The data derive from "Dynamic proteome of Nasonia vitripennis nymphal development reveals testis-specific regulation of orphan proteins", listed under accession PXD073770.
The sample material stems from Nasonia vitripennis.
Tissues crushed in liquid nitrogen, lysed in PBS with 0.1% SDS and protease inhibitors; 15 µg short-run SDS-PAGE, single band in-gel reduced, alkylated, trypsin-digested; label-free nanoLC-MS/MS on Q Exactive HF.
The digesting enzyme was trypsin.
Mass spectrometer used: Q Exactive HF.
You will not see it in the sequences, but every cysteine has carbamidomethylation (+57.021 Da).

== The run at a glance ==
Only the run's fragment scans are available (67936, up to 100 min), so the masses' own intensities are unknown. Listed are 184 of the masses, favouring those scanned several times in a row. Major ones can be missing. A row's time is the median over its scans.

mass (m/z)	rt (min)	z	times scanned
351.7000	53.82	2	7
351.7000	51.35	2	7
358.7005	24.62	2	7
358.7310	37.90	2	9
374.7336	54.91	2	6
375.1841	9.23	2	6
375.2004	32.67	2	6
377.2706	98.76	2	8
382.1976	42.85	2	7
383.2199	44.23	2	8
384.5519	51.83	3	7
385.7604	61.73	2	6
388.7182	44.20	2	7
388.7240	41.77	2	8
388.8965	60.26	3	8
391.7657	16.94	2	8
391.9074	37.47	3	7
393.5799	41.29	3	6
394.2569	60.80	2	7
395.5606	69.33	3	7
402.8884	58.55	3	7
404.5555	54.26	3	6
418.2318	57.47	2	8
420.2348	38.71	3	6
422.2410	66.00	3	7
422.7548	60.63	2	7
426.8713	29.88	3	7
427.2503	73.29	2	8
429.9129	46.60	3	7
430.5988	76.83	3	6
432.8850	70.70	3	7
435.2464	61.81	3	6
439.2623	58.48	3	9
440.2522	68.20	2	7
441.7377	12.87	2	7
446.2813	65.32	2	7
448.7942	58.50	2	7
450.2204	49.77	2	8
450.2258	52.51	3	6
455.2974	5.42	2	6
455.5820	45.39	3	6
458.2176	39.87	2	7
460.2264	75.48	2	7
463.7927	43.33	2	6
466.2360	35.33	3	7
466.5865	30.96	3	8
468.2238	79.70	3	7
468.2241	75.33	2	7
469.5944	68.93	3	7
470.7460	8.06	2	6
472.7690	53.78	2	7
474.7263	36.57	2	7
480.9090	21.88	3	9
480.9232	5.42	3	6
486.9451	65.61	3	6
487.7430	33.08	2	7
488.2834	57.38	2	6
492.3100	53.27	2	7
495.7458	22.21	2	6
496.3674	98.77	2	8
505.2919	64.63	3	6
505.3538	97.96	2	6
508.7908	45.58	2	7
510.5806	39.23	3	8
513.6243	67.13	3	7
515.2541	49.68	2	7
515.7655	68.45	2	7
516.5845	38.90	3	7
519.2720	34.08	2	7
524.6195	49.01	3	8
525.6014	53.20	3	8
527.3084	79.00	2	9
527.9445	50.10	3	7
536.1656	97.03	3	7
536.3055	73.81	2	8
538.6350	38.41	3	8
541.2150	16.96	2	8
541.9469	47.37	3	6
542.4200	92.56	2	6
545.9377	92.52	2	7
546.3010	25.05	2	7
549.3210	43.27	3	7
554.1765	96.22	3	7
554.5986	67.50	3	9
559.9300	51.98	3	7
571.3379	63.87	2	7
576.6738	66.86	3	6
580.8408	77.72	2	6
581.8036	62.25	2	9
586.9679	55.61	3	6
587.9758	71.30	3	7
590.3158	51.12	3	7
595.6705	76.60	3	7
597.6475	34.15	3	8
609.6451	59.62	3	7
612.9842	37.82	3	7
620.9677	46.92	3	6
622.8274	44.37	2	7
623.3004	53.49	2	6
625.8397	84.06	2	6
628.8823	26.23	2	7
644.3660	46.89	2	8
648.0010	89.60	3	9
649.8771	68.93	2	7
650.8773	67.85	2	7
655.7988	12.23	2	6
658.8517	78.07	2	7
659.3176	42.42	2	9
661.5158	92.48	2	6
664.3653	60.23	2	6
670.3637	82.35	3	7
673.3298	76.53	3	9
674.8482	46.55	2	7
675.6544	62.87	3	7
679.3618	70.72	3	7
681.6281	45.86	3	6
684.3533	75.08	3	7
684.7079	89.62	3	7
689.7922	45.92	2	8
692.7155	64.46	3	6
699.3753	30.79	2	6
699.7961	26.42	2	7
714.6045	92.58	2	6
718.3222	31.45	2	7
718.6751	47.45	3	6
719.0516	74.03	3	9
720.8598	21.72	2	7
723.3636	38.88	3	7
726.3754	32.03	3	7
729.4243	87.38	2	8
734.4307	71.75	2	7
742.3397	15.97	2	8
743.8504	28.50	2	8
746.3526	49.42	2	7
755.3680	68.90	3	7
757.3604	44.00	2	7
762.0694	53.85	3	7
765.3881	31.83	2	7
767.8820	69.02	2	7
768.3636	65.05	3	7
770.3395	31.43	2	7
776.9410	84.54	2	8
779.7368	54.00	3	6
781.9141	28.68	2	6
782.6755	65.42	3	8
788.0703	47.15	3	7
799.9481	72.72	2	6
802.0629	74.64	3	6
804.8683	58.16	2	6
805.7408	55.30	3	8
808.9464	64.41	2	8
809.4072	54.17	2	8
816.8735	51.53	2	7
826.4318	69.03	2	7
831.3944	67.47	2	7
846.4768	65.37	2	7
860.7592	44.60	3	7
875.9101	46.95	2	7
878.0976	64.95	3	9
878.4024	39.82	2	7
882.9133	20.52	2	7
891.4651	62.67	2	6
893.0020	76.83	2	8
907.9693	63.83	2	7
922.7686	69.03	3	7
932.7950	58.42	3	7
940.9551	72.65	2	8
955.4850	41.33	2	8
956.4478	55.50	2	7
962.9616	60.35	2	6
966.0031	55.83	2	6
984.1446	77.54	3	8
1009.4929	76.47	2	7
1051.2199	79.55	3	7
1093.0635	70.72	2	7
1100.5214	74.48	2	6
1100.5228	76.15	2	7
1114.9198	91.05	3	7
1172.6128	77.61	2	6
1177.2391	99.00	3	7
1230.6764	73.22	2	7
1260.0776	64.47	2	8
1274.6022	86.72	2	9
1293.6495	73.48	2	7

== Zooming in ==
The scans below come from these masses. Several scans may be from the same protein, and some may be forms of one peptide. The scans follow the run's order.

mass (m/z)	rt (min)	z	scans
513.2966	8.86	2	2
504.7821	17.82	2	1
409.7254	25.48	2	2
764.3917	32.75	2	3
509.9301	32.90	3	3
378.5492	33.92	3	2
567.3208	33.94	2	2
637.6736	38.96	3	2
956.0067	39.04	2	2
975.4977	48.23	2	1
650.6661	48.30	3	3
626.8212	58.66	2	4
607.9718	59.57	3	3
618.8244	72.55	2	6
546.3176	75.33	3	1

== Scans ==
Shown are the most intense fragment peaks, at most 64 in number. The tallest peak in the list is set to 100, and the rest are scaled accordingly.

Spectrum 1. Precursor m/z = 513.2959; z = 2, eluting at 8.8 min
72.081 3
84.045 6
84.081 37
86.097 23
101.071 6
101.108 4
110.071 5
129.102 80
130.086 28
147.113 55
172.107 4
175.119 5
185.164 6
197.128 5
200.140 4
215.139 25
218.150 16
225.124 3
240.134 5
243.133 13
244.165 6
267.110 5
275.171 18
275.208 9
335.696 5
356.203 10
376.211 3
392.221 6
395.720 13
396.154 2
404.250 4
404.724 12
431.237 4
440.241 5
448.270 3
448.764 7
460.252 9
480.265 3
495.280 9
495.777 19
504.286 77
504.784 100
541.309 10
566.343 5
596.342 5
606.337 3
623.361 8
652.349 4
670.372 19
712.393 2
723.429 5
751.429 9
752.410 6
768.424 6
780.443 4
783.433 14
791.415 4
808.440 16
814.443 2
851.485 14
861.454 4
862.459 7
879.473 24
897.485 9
Match: QARPLGQGAK
Certainty: confident, 99%
Matched peaks:
* 504.784 = precursor-NH3++
* 129.102 = y1-H2O
* 504.286 = precursor-H2O++
* 147.113 = y1
* 84.081 = Imm-K-NH3
* 130.086 = y1-NH3
* 879.473 = b9
* 86.097 = Imm-L/I
* 275.171 = y3
* 218.150 = y2
* 808.440 = b8
* 851.485 = a9
* 395.720 = b8-H2O++
* 404.724 = b8++
* 356.203 = b3
* 751.429 = b7
* 460.252 = y5
* 623.361 = b6
* 862.459 = b9-NH3
* 101.071 = a1
* 84.045 = Imm-Q-NH3
* 440.241 = b9++
* 335.696 = y7++
* 566.343 = b5
* 723.429 = a7
* 780.443 = a8
* 172.107 = a2
* 101.108 = Imm-K
* 431.237 = b9-H2O++
* 791.415 = b8-NH3
* 200.140 = y2-H2O
* 606.337 = b6-NH3
* 376.211 = b7++

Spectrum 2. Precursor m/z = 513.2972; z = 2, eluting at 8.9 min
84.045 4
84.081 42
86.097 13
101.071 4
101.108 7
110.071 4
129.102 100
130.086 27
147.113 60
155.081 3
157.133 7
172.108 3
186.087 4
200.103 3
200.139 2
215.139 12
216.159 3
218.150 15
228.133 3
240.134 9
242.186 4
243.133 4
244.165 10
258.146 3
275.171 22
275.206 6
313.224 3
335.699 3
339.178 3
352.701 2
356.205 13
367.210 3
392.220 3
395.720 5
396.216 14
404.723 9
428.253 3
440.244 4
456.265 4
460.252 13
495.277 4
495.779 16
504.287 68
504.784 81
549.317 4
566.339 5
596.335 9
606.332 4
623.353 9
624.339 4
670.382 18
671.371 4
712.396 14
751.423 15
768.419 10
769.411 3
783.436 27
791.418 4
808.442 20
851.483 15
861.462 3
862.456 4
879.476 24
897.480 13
Same precursor as scan 1 and at about the same time. Recurring here: that scan's b8++, b9, b9++, y1, y2, y3, y5 and y7++.
Match: QARPLGQGAK
Certainty: confident, 99%
Matched peaks:
* 129.102 = y1-H2O
* 504.784 = precursor-NH3++
* 504.287 = precursor-H2O++
* 147.113 = y1
* 84.081 = Imm-K-NH3
* 130.086 = y1-NH3
* 879.476 = b9
* 275.171 = y3
* 808.442 = b8
* 670.382 = y7
* 851.483 = a9
* 218.150 = y2
* 751.423 = b7
* 396.216 = b8-NH3++
* 356.205 = b3
* 86.097 = Imm-L/I
* 460.252 = y5
* 404.723 = b8++
* 623.353 = b6
* 101.108 = Imm-K
* 395.720 = b8-H2O++
* 566.339 = b5
* 862.456 = b9-NH3
* 791.418 = b8-NH3
* 101.071 = a1
* 606.332 = b6-NH3
* 186.087 = int(GQ)
* 84.045 = Imm-Q-NH3
* 440.244 = b9++
* 549.317 = b5-NH3
* 200.103 = b2
* 339.178 = b3-NH3
* 258.146 = y3-NH3
* 861.462 = b9-H2O
* 367.210 = b7-H2O++
* 335.699 = y7++
* 172.108 = a2
* 200.139 = y2-H2O

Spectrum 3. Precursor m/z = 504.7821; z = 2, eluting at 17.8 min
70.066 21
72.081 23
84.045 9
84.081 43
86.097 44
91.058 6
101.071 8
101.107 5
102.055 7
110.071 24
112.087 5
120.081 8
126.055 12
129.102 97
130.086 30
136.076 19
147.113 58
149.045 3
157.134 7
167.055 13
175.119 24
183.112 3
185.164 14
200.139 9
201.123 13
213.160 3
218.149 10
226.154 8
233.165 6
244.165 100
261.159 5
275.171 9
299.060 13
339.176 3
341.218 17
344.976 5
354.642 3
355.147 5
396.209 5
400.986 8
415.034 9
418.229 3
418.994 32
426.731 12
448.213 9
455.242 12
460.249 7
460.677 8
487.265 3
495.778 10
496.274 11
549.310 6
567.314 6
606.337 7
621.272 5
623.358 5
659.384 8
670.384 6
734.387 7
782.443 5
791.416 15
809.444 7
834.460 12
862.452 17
Compared with scan 1, the neutral mass is about 17.03 Da lighter. Shared peaks include that scan's y1, y2, y3 and y5. Shifted by that mass: scan 1's b3 to 339.176, b5 to 549.310, b6 to 606.337, b7 to 734.387, b8 to 791.416.
Match: [-17.0265]-QARPLGQGAK
Certainty: confident, 99%
Matched peaks:
* 129.102 = y1-H2O
* 147.113 = y1
* 86.097 = Imm-L/I
* 84.081 = Imm-K-NH3
* 130.086 = y1-NH3
* 70.066 = Imm-P
* 862.452 = b9
* 791.416 = b8
* 201.123 = y2-NH3
* 834.460 = a9
* 496.274 = precursor-NH3++
* 218.149 = y2
* 495.778 = precursor-H2O++
* 84.045 = a1
* 200.139 = y2-H2O
* 275.171 = y3
* 101.071 = Imm-Q
* 460.249 = y5
* 734.387 = b7
* 606.337 = b6
* 549.310 = b5
* 670.384 = y7
* 112.087 = Imm-R-NH3
* 396.209 = b8++
* 101.107 = Imm-K
* 339.176 = b3

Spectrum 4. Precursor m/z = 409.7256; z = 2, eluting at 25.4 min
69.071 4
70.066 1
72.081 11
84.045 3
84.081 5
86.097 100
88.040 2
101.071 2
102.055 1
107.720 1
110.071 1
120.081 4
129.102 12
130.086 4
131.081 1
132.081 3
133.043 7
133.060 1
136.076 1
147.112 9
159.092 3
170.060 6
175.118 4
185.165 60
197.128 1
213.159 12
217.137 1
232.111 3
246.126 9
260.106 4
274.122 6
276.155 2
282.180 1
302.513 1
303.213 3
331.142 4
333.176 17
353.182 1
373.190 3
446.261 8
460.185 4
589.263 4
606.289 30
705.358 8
Match: IVCIGEK
Certainty: confident, 99%
Matched peaks:
* 86.097 = Imm-L/I
* 185.165 = a2
* 606.289 = y5
* 333.176 = y3
* 213.159 = b2
* 129.102 = y1-H2O
* 72.081 = Imm-V
* 147.112 = y1
* 246.126 = int(CI-CO)
* 705.358 = y6
* 446.261 = y4
* 133.043 = Imm-C(cam)
* 274.122 = int(CI)
* 84.081 = Imm-K-NH3
* 331.142 = int(CIG)
* 260.106 = int(VC)
* 130.086 = y1-NH3
* 589.263 = y5-NH3
* 460.185 = int(CIGE)
* 84.045 = Imm-E-H2O
* 373.190 = b3
* 232.111 = int(VC-CO)
* 276.155 = y2
* 102.055 = Imm-E
* 353.182 = y6++

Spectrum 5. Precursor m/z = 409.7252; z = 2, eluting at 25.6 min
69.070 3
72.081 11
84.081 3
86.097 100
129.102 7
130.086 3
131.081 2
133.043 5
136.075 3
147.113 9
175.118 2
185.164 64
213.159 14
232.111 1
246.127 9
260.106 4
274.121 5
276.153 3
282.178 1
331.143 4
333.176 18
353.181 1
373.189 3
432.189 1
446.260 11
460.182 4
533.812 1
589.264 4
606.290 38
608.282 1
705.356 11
The same precursor as scan 4 and at about the same time. Recurring here: scan 4's b3, y1, y2, y3, y4, y5, y6 and y6++.
Match: IVCIGEK
Certainty: confident, 99%
Matched peaks:
* 86.097 = Imm-L/I
* 185.164 = a2
* 606.290 = y5
* 333.176 = y3
* 213.159 = b2
* 446.260 = y4
* 72.081 = Imm-V
* 705.356 = y6
* 246.127 = int(CI-CO)
* 147.113 = y1
* 129.102 = y1-H2O
* 133.043 = Imm-C(cam)
* 274.121 = int(CI)
* 331.143 = int(CIG)
* 260.106 = int(VC)
* 460.182 = int(CIGE)
* 589.264 = y5-NH3
* 276.153 = y2
* 373.189 = b3
* 130.086 = y1-NH3
* 84.081 = Imm-K-NH3
* 353.181 = y6++
* 232.111 = int(VC-CO)

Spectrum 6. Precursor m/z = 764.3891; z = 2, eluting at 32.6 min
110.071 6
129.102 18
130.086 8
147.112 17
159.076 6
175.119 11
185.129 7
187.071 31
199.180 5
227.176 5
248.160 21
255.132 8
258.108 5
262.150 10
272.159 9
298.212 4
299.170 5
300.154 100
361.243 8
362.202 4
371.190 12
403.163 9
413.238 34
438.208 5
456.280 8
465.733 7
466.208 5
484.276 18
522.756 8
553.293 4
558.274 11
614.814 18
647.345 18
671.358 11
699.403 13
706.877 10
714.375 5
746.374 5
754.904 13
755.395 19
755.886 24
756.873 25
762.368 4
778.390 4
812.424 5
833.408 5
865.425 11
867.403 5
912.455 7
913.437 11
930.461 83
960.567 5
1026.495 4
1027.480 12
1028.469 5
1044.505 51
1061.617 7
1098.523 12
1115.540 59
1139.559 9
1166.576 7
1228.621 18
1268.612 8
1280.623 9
Match: DALLANPADRENTK
Certainty: confident, 99%
Matched peaks:
* 300.154 = b3
* 930.461 = y8
* 1115.540 = y10
* 1044.505 = y9
* 413.238 = b4
* 187.071 = b2
* 248.160 = y2
* 129.102 = y1-H2O
* 1228.621 = y11
* 647.345 = y5
* 614.814 = y11++
* 484.276 = b5
* 147.112 = y1
* 1098.523 = y10-NH3
* 1027.480 = y9-NH3
* 558.274 = y10++
* 671.358 = y12++
* 913.437 = y8-NH3
* 706.877 = y13++
* 272.159 = a3
* 1280.623 = b12
* 456.280 = a5
* 130.086 = y1-NH3
* 522.756 = y9++
* 465.733 = y8++
* 1166.576 = b11
* 912.455 = y8-H2O
* 185.129 = int(AL)
* 159.076 = a2
* 833.408 = y7
* 299.170 = int(LAN)
* 199.180 = int(LL-CO)
* 227.176 = int(LL)
* 762.368 = y6
* 1026.495 = y9-H2O
* 362.202 = y3
* 298.212 = int(ALL)
Likely co-fragmented peptide: AGEAHTTAQLSVITK [z=2] - b3 258.108, y3 361.243, y9 960.567, y10 1061.617

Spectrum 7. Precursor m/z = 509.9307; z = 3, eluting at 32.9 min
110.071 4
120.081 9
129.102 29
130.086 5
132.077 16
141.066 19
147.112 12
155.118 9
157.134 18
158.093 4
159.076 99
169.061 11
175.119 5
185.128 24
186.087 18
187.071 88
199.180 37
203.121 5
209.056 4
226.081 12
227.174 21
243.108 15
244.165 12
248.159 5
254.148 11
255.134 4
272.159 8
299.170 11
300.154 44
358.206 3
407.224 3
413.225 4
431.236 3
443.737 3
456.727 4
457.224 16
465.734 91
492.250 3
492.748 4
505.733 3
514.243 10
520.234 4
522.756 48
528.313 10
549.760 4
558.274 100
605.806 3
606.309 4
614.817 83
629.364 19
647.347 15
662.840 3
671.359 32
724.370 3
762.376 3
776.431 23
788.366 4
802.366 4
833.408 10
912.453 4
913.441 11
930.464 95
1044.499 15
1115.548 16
Same neutral mass as scan 6, in a different charge state and at about the same time. Recurring here: scan 6's y8, y8++, y9, y9++, y10, y10++, y11++ and y12++.
Match: DALLANPADRENTK
Certainty: confident, 99%
Matched peaks:
* 558.274 = y10++
* 159.076 = a2
* 930.464 = y8
* 465.734 = y8++
* 187.071 = b2
* 614.817 = y11++
* 522.756 = y9++
* 300.154 = b3
* 199.180 = int(LL-CO)
* 671.359 = y12++
* 129.102 = y1-H2O
* 185.128 = int(AL)
* 227.174 = int(LL)
* 157.134 = int(AL-CO)
* 186.087 = int(AN)
* 1115.548 = y10
* 457.224 = y8-NH3++
* 647.347 = y5
* 1044.499 = y9
* 147.112 = y1
* 169.061 = b2-H2O
* 913.441 = y8-NH3
* 299.170 = int(LAN)
* 833.408 = y7
* 514.243 = y9-NH3++
* 272.159 = a3
* 130.086 = y1-NH3
* 248.159 = y2
* 158.093 = int(AN-CO)
* 912.453 = y8-H2O
* 456.727 = y8-H2O++
* 606.309 = y11-NH3++
* 549.760 = y10-NH3++
* 662.840 = y12-NH3++
* 762.376 = y6
* 605.806 = y11-H2O++

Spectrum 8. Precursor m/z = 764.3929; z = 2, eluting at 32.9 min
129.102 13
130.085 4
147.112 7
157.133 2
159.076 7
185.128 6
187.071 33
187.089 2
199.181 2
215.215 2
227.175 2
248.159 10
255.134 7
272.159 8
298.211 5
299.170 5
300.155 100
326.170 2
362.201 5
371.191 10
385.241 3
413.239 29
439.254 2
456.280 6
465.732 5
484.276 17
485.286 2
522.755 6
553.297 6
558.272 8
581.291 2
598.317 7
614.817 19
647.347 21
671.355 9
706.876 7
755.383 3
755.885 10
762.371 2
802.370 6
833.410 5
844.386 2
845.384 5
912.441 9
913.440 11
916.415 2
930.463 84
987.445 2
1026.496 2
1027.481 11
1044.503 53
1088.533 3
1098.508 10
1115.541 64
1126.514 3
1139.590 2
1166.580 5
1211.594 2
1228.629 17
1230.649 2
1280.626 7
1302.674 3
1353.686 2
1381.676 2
The same neutral mass as scan 7, at another charge and at about the same time. The peaks in common include that scan's y8, y8++, y9, y9++, y10, y10++, y11++ and y12++.
Match: DALLANPADRENTK
Certainty: confident, 99%
Matched peaks:
* 300.155 = b3
* 930.463 = y8
* 1115.541 = y10
* 1044.503 = y9
* 187.071 = b2
* 413.239 = b4
* 647.347 = y5
* 614.817 = y11++
* 1228.629 = y11
* 484.276 = b5
* 129.102 = y1-H2O
* 1027.481 = y9-NH3
* 913.440 = y8-NH3
* 248.159 = y2
* 755.885 = precursor-NH3++
* 1098.508 = y10-NH3
* 671.355 = y12++
* 912.441 = y8-H2O
* 558.272 = y10++
* 272.159 = a3
* 706.876 = y13++
* 159.076 = a2
* 1280.626 = b12
* 598.317 = b6
* 147.112 = y1
* 185.128 = int(AL)
* 522.755 = y9++
* 456.280 = a5
* 362.201 = y3
* 1166.580 = b11
* 833.410 = y7
* 465.732 = y8++
* 299.170 = int(LAN)
* 298.211 = int(ALL)
* 130.085 = y1-NH3
* 755.383 = precursor-H2O++
* 385.241 = a4
* 1211.594 = y11-NH3
* 227.175 = int(LL)
* 1381.676 = b13
* 581.291 = b6-NH3
* 199.181 = int(LL-CO)
* 1026.496 = y9-H2O
* 762.371 = y6
* 157.133 = int(AL-CO)

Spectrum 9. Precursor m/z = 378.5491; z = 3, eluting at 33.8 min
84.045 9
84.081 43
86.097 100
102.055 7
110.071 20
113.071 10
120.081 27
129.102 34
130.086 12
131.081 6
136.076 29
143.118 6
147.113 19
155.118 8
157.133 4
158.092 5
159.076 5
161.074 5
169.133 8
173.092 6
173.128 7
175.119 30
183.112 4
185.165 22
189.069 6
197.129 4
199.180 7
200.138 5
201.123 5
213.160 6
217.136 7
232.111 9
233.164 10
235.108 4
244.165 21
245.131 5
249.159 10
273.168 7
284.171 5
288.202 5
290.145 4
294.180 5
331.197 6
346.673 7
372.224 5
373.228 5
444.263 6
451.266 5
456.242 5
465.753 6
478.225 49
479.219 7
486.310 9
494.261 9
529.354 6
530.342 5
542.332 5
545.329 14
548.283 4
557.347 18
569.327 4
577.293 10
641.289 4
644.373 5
Match: KLMIAVTSDR
Certainty: confident, 99%
Matched peaks:
* 86.097 = Imm-L/I
* 478.225 = y4
* 84.081 = Imm-K-NH3
* 175.119 = y1
* 557.347 = b5
* 577.293 = y5
* 486.310 = b4
* 529.354 = a5
* 373.228 = b3
* 158.092 = y1-NH3
* 290.145 = y2

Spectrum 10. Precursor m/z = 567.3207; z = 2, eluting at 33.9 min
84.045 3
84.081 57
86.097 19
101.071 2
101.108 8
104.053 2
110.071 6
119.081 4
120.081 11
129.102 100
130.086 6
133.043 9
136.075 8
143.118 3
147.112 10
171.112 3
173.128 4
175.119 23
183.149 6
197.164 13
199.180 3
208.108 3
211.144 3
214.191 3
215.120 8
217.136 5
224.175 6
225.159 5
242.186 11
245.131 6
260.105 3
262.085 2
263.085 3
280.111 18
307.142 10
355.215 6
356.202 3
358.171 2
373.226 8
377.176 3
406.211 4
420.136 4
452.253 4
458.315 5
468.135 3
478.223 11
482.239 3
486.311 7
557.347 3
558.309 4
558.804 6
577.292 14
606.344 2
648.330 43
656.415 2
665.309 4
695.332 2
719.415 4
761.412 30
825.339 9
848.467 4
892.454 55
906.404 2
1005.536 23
The same neutral mass as scan 9, at another charge and at about the same time. Recurring here: scan 9's b3, b4, b5, y1, y4 and y5.
Match: KLMIAVTSDR
Certainty: confident, 99%
Matched peaks:
* 84.081 = Imm-K-NH3
* 892.454 = y8
* 648.330 = y6
* 761.412 = y7
* 1005.536 = y9
* 175.119 = y1
* 86.097 = Imm-L/I
* 577.292 = y5
* 478.223 = y4
* 242.186 = b2
* 373.226 = b3
* 101.108 = a1
* 486.311 = b4
* 245.131 = int(LM)
* 355.215 = b3-H2O
* 224.175 = b2-H2O
* 558.804 = precursor-NH3++
* 458.315 = a4
* 217.136 = int(LM-CO)
* 225.159 = b2-NH3
* 558.309 = precursor-H2O++
* 214.191 = a2
* 377.176 = y3
* 171.112 = int(AV)
* 557.347 = b5
* 356.202 = b3-NH3
* 143.118 = int(AV-CO)
* 656.415 = b6
* 104.053 = Imm-M
Likely co-fragmented peptide: CFCCVVCK [z=2] - y1 147.112, y2 307.142, y3 406.211, b3 468.135, y5 665.309, y6 825.339

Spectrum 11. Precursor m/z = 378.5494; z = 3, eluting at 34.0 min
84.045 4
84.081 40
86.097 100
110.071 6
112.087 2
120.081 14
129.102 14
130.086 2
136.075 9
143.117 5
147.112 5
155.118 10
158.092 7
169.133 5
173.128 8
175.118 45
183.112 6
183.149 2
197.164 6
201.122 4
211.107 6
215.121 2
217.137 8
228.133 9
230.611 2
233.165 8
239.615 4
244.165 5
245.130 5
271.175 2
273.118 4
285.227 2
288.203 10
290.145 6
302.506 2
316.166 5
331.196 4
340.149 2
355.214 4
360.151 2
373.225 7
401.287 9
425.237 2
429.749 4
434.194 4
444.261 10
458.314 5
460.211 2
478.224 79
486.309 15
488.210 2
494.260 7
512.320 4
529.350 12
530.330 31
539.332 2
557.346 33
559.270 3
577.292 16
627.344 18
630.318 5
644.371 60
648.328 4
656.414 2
Same neutral mass as scan 10, in a different charge state and at about the same time. Shared peaks include scan 10's b3, b4, b5, b6, y1, y4, y5 and y6.
Match: KLMIAVTSDR
Certainty: confident, 99%
Matched peaks:
* 86.097 = Imm-L/I
* 478.224 = y4
* 175.118 = y1
* 84.081 = Imm-K-NH3
* 557.346 = b5
* 577.292 = y5
* 486.309 = b4
* 529.350 = a5
* 173.128 = int(VT-CO)
* 217.137 = int(LM-CO)
* 373.225 = b3
* 158.092 = y1-NH3
* 290.145 = y2
* 183.112 = int(VT-H2O)
* 458.314 = a4
* 316.166 = int(MIA)
* 245.130 = int(LM)
* 630.318 = y6-H2O
* 239.615 = y4++
* 273.118 = y2-NH3
* 355.214 = b3-H2O
* 201.122 = int(VT)
* 648.328 = y6
* 656.414 = b6
* 230.611 = y4-H2O++
* 112.087 = Imm-R-NH3
* 539.332 = b5-H2O
* 460.211 = y4-H2O
* 360.151 = y3-NH3

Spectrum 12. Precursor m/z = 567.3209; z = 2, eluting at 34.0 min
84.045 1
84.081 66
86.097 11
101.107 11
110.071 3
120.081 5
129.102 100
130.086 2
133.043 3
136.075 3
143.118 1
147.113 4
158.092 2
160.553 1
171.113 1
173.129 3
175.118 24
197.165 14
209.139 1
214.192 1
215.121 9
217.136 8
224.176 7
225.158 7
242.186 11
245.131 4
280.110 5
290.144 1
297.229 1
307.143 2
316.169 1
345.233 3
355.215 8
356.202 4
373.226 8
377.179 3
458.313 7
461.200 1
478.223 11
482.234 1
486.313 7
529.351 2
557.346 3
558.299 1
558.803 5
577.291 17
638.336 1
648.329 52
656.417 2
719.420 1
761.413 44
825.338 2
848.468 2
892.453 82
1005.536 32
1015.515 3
The same precursor as scan 10 and at about the same time. The peaks in common include that scan's y1, y3, y4, y5, y6, y7, y8 and y9.
Match: KLMIAVTSDR
Certainty: confident, 99%
Matched peaks:
* 892.453 = y8
* 84.081 = Imm-K-NH3
* 648.329 = y6
* 761.413 = y7
* 1005.536 = y9
* 175.118 = y1
* 577.291 = y5
* 478.223 = y4
* 86.097 = Imm-L/I
* 242.186 = b2
* 101.107 = a1
* 373.226 = b3
* 217.136 = int(LM-CO)
* 355.215 = b3-H2O
* 458.313 = a4
* 486.313 = b4
* 224.176 = b2-H2O
* 225.158 = b2-NH3
* 558.803 = precursor-NH3++
* 356.202 = b3-NH3
* 245.131 = int(LM)
* 557.346 = b5
* 377.179 = y3
* 345.233 = a3
* 656.417 = b6
* 158.092 = y1-NH3
* 529.351 = a5
* 214.192 = a2
* 143.118 = int(AV-CO)
* 316.169 = int(MIA)
* 171.113 = int(AV)
* 290.144 = y2
* 461.200 = y4-NH3

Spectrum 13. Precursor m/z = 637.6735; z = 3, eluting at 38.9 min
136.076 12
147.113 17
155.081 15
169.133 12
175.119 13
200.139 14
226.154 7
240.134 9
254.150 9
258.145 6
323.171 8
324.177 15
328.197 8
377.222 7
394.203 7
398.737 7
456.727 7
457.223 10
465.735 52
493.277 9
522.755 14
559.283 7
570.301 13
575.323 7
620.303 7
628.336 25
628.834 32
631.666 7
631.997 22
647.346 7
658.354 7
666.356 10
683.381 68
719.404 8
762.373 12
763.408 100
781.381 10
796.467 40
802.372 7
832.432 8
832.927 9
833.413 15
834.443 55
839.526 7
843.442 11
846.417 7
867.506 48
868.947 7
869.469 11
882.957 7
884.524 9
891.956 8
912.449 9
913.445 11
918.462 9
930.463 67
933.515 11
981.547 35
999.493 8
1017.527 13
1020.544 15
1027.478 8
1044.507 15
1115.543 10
Relative to scan 8, the neutral mass is about 383.23 Da heavier. Shared peaks include scan 8's y5, y6, y7, y8, y8++, y9, y9++ and y10. Moved by the same mass: scan 8's b2 to 570.301 (b5 here), b3 to 683.381 (b6 here), b4 to 796.467 (b7 here), b5 to 867.506 (b8 here), b6 to 981.547 (b9 here).
Match: NIRDALLANPADRENTK
Certainty: confident, 99%
Matched peaks:
* 683.381 = b6
* 930.463 = y8
* 465.735 = y8++
* 867.506 = b8
* 796.467 = b7
* 981.547 = b9
* 631.997 = precursor-NH3+++
* 147.113 = y1
* 324.177 = y5++
* 833.413 = y7
* 1044.507 = y9
* 200.139 = a2
* 522.755 = y9++
* 570.301 = b5
* 762.373 = y6
* 913.445 = y8-NH3
* 457.223 = y8-NH3++
* 666.356 = b6-NH3
* 1115.543 = y10
* 832.927 = b15++ isotope
* 912.449 = y8-H2O
* 832.432 = b15++
* 1027.478 = y9-NH3
* 398.737 = b7++
* 575.323 = b11++
* 882.957 = b16++
* 456.727 = y8-H2O++
* 631.666 = precursor-H2O+++
* 647.346 = y5
Likely co-fragmented peptide: GPVSVAPPPEAPR [z=2] - b2 155.081, y1 175.119, b3 254.150, y7 763.408, y8 834.443, y9 933.515, y10 1020.544

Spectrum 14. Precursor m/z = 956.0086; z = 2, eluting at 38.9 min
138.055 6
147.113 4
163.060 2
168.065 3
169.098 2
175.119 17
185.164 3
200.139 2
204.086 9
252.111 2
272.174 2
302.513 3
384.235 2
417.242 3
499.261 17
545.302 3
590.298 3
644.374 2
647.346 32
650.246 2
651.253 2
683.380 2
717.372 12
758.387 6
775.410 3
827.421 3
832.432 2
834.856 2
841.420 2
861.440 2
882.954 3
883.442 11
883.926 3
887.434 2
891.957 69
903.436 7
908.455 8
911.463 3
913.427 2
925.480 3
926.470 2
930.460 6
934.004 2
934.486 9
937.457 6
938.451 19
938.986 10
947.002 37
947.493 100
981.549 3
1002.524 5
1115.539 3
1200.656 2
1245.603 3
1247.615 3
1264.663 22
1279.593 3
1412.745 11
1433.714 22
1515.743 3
The same neutral mass as scan 13, in a different charge state and at about the same time. Recurring here: scan 13's b6, b9, b15++, b16++, y1, y5, y8 and y10.
Match: NIRDALLANPADRENTK
Certainty: confident, 99%
Matched peaks:
* 947.493 = precursor-NH3++
* 947.002 = precursor-H2O++
* 647.346 = y5
* 1264.663 = b12
* 499.261 = b4
* 1412.745 = y13
* 930.460 = y8
* 147.113 = y1
* 981.549 = b9
* 882.954 = b16++
* 775.410 = b14++
* 1115.539 = y10
* 832.432 = b15++
* 913.427 = y8-NH3
* 200.139 = a2
* 683.380 = b6
* 384.235 = b3
* 169.098 = int(PA)

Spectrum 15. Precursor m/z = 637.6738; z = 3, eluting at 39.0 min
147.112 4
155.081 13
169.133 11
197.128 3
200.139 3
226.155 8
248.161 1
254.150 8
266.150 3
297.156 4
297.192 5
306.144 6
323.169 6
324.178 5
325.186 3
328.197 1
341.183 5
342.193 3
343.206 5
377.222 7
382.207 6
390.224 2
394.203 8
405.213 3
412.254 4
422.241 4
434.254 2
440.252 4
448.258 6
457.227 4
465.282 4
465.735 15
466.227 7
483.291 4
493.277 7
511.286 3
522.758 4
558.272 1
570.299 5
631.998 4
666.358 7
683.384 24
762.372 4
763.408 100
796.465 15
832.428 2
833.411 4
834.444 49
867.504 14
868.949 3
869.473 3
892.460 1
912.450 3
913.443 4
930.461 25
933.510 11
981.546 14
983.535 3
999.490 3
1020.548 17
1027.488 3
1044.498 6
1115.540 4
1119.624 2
The same precursor as scan 13 and at about the same time. Recurring here: that scan's y5++, y6, y7, y8, y8++, y9, y9++ and y10.
Match: NIRDALLANPADRENTK
Certainty: confident, 99%
Matched peaks:
* 930.461 = y8
* 683.384 = b6
* 465.735 = y8++
* 796.465 = b7
* 867.504 = b8
* 981.546 = b9
* 666.358 = b6-NH3
* 1044.498 = y9
* 570.299 = b5
* 324.178 = y5++
* 522.758 = y9++
* 833.411 = y7
* 762.372 = y6
* 1115.540 = y10
* 147.112 = y1
* 913.443 = y8-NH3
* 412.254 = int(LLAN)
* 631.998 = precursor-NH3+++
* 457.227 = y8-NH3++
* 912.450 = y8-H2O
* 200.139 = a2
* 1027.488 = y9-NH3
* 342.193 = b6++
* 832.428 = b15++
* 390.224 = b7-NH3++
* 434.254 = b8++
* 248.161 = y2
* 558.272 = y10++
Likely co-fragmented peptide: GPVSVAPPPEAPR [z=2] - b2 155.081, b3 254.150, b4 341.183, y3 343.206, b5 440.252, b6 511.286, y7 763.408, y8 834.444, y9 933.510, y10 1020.548

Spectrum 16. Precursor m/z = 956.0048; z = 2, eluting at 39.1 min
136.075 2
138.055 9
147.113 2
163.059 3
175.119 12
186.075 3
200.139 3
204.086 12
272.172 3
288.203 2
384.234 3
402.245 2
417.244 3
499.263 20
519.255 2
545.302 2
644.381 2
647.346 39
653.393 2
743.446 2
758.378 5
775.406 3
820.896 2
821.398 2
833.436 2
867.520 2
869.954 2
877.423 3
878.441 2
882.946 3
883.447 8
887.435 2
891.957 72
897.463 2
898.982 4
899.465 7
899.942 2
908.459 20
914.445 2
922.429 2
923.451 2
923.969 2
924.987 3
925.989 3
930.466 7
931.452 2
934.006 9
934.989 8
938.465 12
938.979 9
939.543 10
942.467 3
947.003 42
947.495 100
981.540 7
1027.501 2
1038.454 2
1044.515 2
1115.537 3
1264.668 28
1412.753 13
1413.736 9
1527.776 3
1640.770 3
Same neutral mass as scan 13, in a different charge state and at about the same time. Shared peaks include scan 13's b8, b9, b16++, y1, y5, y8, y9 and y10.
Match: NIRDALLANPADRENTK
Certainty: confident, 99%
Matched peaks:
* 947.495 = precursor-NH3++
* 947.003 = precursor-H2O++
* 647.346 = y5
* 1264.668 = b12
* 499.263 = b4
* 1412.753 = y13
* 981.540 = b9
* 930.466 = y8
* 898.982 = y16++
* 882.946 = b16++
* 1527.776 = y14
* 775.406 = b14++
* 384.234 = b3
* 1115.537 = y10
* 200.139 = a2
* 147.113 = y1
* 1044.515 = y9
* 833.436 = y15-H2O++
* 867.520 = b8

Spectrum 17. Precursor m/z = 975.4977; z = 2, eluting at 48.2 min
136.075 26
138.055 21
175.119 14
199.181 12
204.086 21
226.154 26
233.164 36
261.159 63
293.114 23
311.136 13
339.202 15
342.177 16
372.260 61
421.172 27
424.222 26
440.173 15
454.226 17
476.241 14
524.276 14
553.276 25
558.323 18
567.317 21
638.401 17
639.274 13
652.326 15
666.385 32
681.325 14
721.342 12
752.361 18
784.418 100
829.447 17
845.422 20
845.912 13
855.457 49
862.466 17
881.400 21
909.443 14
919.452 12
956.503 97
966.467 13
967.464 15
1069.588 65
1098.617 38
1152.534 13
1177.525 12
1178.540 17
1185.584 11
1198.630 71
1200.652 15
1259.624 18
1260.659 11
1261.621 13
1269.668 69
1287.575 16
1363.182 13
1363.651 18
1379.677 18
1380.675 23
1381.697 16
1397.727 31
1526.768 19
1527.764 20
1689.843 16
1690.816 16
Match: IFYEQAEITAPEGEPKK
Certainty: confident, 99%
Matched peaks:
* 784.418 = y7
* 956.503 = y9
* 1198.630 = y11
* 1269.668 = y12
* 1069.588 = y10
* 261.159 = b2
* 372.260 = y3
* 855.457 = y8
* 233.164 = a2
* 1397.727 = y13
* 421.172 = int(YEQ)
* 136.075 = Imm-Y
* 424.222 = b3
* 226.154 = int(PK)
* 293.114 = int(YE)
* 881.400 = b7
* 1527.764 = y14 isotope
* 845.422 = y15++
* 1526.768 = y14
* 558.323 = y5
* 752.361 = b6
* 1689.843 = y15
* 681.325 = b5

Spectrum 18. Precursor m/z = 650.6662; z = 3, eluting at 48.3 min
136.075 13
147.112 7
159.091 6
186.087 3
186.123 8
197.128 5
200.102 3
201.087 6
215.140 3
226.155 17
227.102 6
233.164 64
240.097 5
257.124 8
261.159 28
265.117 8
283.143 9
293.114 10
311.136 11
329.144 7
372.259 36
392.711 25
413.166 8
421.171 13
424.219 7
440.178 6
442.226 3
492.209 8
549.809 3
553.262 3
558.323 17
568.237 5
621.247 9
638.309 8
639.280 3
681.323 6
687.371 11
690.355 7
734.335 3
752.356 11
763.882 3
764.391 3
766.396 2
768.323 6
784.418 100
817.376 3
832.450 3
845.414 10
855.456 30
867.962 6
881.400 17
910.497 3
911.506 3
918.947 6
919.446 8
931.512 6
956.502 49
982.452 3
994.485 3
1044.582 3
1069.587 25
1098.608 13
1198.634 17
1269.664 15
The same neutral mass as scan 17, in a different charge state and at about the same time. The peaks in common include that scan's y5, y7, y8, y9, y10, y11, y12 and y15++.
Match: IFYEQAEITAPEGEPKK
Certainty: confident, 99%
Matched peaks:
* 784.418 = y7
* 233.164 = a2
* 956.502 = y9
* 372.259 = y3
* 855.456 = y8
* 261.159 = b2
* 392.711 = y7++
* 1069.587 = y10
* 881.400 = b7
* 558.323 = y5
* 226.155 = int(PK)
* 1198.634 = y11
* 1269.664 = y12
* 136.075 = Imm-Y
* 421.171 = int(YEQ)
* 687.371 = y6
* 752.356 = b6
* 311.136 = int(FY)
* 293.114 = int(YE)
* 845.414 = y15++
* 283.143 = int(FY-CO)
* 919.446 = y16++ isotope
* 413.166 = int(PEGE)
* 265.117 = int(YE-CO)
* 492.209 = int(YEQA)
* 638.309 = int(PEGEPK)
* 329.144 = int(EQA)
* 690.355 = y13-H2O++
* 147.112 = y1
* 424.219 = b3
* 440.178 = int(FYE)
* 227.102 = int(PE)
* 918.947 = y16++
* 201.087 = int(AE)
* 681.323 = b5
* 568.237 = int(FYEQ)
* 197.128 = int(IT-H2O)
* 215.140 = int(IT)
* 200.102 = int(QA)
* 553.262 = b4
* 763.882 = y14++
* 442.226 = int(QAEI)
* 994.485 = b8

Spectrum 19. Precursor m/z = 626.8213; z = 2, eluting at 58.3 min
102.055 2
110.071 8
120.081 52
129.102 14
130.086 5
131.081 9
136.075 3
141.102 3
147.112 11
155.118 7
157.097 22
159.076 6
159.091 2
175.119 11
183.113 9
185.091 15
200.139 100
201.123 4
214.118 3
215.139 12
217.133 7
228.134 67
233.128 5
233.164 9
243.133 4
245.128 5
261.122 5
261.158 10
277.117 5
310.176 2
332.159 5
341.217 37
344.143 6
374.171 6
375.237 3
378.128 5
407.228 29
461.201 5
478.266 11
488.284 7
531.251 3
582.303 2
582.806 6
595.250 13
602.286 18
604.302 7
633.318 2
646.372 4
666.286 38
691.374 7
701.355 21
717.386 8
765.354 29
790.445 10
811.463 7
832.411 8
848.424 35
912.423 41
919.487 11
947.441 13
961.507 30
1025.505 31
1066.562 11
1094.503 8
Match: NILFVASEM[+15.9949]GR
Certainty: confident, 99%
Matched peaks:
* 200.139 = a2
* 228.134 = b2
* 120.081 = Imm-F
* 912.423 = y8
* 666.286 = y6
* 341.217 = b3
* 848.424 = y8-CH4SO
* 1025.505 = y9
* 961.507 = y9-CH4SO
* 765.354 = y7
* 701.355 = y7-CH4SO
* 602.286 = y6-CH4SO
* 595.250 = y5
* 175.119 = y1
* 261.158 = int(LF)
* 131.081 = int(AS-CO)
* 233.164 = int(LF-CO)
* 488.284 = b4
* 159.076 = int(AS)
* 531.251 = y5-CH4SO
* 102.055 = Imm-E
Likely co-fragmented peptide: SPFEVNVAPYK [z=2] - y1 147.112, b2 185.091, y2 310.176, b3 332.159, y3 407.228, b4 461.201, y4 478.266, y6 691.374, y7 790.445, y8 919.487, y9 1066.562

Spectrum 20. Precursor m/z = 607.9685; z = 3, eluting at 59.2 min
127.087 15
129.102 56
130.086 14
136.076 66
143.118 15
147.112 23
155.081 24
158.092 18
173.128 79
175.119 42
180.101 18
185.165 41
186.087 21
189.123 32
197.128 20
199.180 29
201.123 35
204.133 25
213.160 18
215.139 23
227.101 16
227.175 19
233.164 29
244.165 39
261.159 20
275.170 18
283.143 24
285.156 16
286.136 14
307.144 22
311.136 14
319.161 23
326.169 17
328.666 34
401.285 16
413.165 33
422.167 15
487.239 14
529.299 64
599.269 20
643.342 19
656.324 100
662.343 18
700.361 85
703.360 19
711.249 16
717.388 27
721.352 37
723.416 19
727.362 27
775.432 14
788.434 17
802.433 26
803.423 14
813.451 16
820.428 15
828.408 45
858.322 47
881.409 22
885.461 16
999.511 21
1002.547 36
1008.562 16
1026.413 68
Against scan 18, the neutral mass is about 128.09 Da lighter. The peaks in common include scan 18's b2, b7 and y1. Moved by the same mass, divided by the ion's charge: that scan's y3 to 244.165 (y2 here), y7 to 656.324 (y6 here), y7++ to 328.666 (y6++ here), y8 to 727.362 (y7 here), y9 to 828.408 (y8 here).
Match: IFYEQAEITAPEGEPK
Certainty: probable, 90%
Matched peaks:
* 656.324 = y6
* 136.076 = Imm-Y
* 129.102 = y1-H2O
* 828.408 = y8
* 244.165 = y2
* 328.666 = y6++
* 413.165 = int(PEGE)
* 233.164 = a2
* 727.362 = y7
* 147.112 = y1
* 881.409 = b7
* 261.159 = b2
* 130.086 = y1-NH3

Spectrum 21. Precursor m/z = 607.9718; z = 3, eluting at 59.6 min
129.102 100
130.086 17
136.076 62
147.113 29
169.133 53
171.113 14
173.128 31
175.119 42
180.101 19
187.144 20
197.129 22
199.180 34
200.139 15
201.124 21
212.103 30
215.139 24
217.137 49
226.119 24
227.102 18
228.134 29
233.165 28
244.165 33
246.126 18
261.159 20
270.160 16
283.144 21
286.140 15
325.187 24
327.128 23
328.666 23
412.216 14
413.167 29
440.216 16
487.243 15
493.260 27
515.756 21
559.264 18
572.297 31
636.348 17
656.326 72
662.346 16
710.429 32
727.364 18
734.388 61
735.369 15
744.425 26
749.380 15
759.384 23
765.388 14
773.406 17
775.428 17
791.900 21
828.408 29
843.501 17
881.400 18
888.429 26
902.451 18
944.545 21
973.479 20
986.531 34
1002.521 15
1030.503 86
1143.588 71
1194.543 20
Same precursor as scan 20 and at about the same time. The peaks in common include that scan's b2, b7, y1, y2, y6, y6++, y7 and y8.
Match: IFYEQAEITAPEGEPK
Certainty: probable, 90%
Matched peaks:
* 129.102 = y1-H2O
* 656.326 = y6
* 136.076 = Imm-Y
* 244.165 = y2
* 828.408 = y8
* 147.113 = y1
* 413.167 = int(PEGE)
* 233.165 = a2
* 328.666 = y6++
* 261.159 = b2
* 881.400 = b7
* 559.264 = y5
* 727.364 = y7
* 130.086 = y1-NH3
* 412.216 = y4-H2O

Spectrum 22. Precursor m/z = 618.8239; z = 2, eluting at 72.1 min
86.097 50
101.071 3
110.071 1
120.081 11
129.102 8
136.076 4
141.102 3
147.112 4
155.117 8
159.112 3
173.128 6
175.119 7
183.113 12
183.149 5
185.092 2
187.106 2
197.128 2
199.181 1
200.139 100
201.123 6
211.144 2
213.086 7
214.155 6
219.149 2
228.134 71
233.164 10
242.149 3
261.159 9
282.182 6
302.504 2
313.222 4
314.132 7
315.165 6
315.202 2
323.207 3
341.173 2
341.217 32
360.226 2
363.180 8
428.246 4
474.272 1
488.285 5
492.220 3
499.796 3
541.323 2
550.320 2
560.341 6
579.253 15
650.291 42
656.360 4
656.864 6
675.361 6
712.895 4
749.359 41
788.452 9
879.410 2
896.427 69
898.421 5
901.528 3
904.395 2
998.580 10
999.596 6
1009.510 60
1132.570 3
Against scan 19, the neutral mass is about 15.99 Da lighter. Shared peaks include scan 19's b2, b3, b4 and y1. Moved by the same mass: scan 19's y5 to 579.253, y6 to 650.291, y7 to 749.359, y8 to 896.427, y9 to 1009.510.
Match: NILFVASEMGR
Certainty: confident, 99%
Matched peaks:
* 200.139 = a2
* 228.134 = b2
* 896.427 = y8
* 1009.510 = y9
* 86.097 = Imm-L/I
* 650.291 = y6
* 749.359 = y7
* 341.217 = b3
* 579.253 = y5
* 120.081 = Imm-F
* 233.164 = int(LF-CO)
* 261.159 = int(LF)
* 363.180 = y3
* 175.119 = y1
* 488.285 = b4
* 313.222 = a3
* 492.220 = y4
* 323.207 = b3-H2O
* 360.226 = int(LFV)

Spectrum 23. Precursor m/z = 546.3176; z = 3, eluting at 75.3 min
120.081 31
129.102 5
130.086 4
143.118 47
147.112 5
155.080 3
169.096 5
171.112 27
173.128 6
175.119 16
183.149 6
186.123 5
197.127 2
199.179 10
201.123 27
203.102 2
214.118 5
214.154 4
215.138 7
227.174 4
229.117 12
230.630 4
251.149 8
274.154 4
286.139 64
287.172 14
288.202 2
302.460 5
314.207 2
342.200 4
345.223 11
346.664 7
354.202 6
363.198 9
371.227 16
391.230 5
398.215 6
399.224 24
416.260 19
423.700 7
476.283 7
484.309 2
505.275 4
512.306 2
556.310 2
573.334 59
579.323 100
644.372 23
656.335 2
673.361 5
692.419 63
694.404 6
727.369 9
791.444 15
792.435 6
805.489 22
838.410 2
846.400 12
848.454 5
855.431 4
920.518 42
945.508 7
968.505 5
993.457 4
Match: ELLISIIQGGESIHK
Certainty: unlikely, 35%
Matched peaks:
* 727.369 = y7
* 215.138 = a2
* 129.102 = y1-H2O
* 147.112 = y1
* 968.505 = y9
* 855.431 = y8
* 130.086 = y1-NH3
* 838.410 = y8-NH3
Likely co-fragmented peptide: GLDLIYAGIR [z=2] - b2 171.112, y1 175.119, b3 286.139, y2 288.202, y3 345.223, b4 399.224, y4 416.260, b5 512.306, y5 579.323, y7 805.489, y8 920.518

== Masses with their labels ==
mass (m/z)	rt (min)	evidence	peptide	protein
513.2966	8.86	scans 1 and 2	QARPLGQGAK	ATP synthase subunit gamma (A0A7M6UG97)
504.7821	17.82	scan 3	[-17.0265]-QARPLGQGAK	ATP synthase subunit gamma (A0A7M6UG97)
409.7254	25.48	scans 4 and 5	IVCIGEK	ATP synthase subunit gamma (A0A7M6UG97)
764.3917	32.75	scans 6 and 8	DALLANPADRENTK	ATP synthase subunit gamma (A0A7M6UG97)
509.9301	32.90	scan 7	DALLANPADRENTK	ATP synthase subunit gamma (A0A7M6UG97)
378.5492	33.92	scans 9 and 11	KLMIAVTSDR	ATP synthase subunit gamma (A0A7M6UG97)
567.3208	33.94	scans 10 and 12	KLMIAVTSDR	ATP synthase subunit gamma (A0A7M6UG97)
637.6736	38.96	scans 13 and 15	NIRDALLANPADRENTK	ATP synthase subunit gamma (A0A7M6UG97)
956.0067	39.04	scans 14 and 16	NIRDALLANPADRENTK	ATP synthase subunit gamma (A0A7M6UG97)
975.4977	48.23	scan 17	IFYEQAEITAPEGEPKK	ATP synthase subunit gamma (A0A7M6UG97)
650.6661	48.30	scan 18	IFYEQAEITAPEGEPKK	ATP synthase subunit gamma (A0A7M6UG97)
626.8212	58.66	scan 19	NILFVASEM[+15.9949]GR	ATP synthase subunit gamma (A0A7M6UG97)
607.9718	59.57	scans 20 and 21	IFYEQAEITAPEGEPK	ATP synthase subunit gamma (A0A7M6UG97)
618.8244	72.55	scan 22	NILFVASEMGR	ATP synthase subunit gamma (A0A7M6UG97)
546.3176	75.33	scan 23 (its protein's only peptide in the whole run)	ELLISIIQGGESIHK (only a guess)	Beta-hexosaminidase bacterial type N-terminal domain-containing protein (A0A7M7ITR7), if the peptide is right (rests on one peptide)

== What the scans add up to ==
- Scans 1, 2, 3, 4, 5, 6, 7, 8, 9, 10, 11, 12, 13, 14, 15, 16, 17, 18, 19, 20, 21 and 22: 8 peptides of ATP synthase subunit gamma (100115633, A0A7M6UG97). These scans cover residues 63-98, 111-134 and 146-156 of its 296 residues.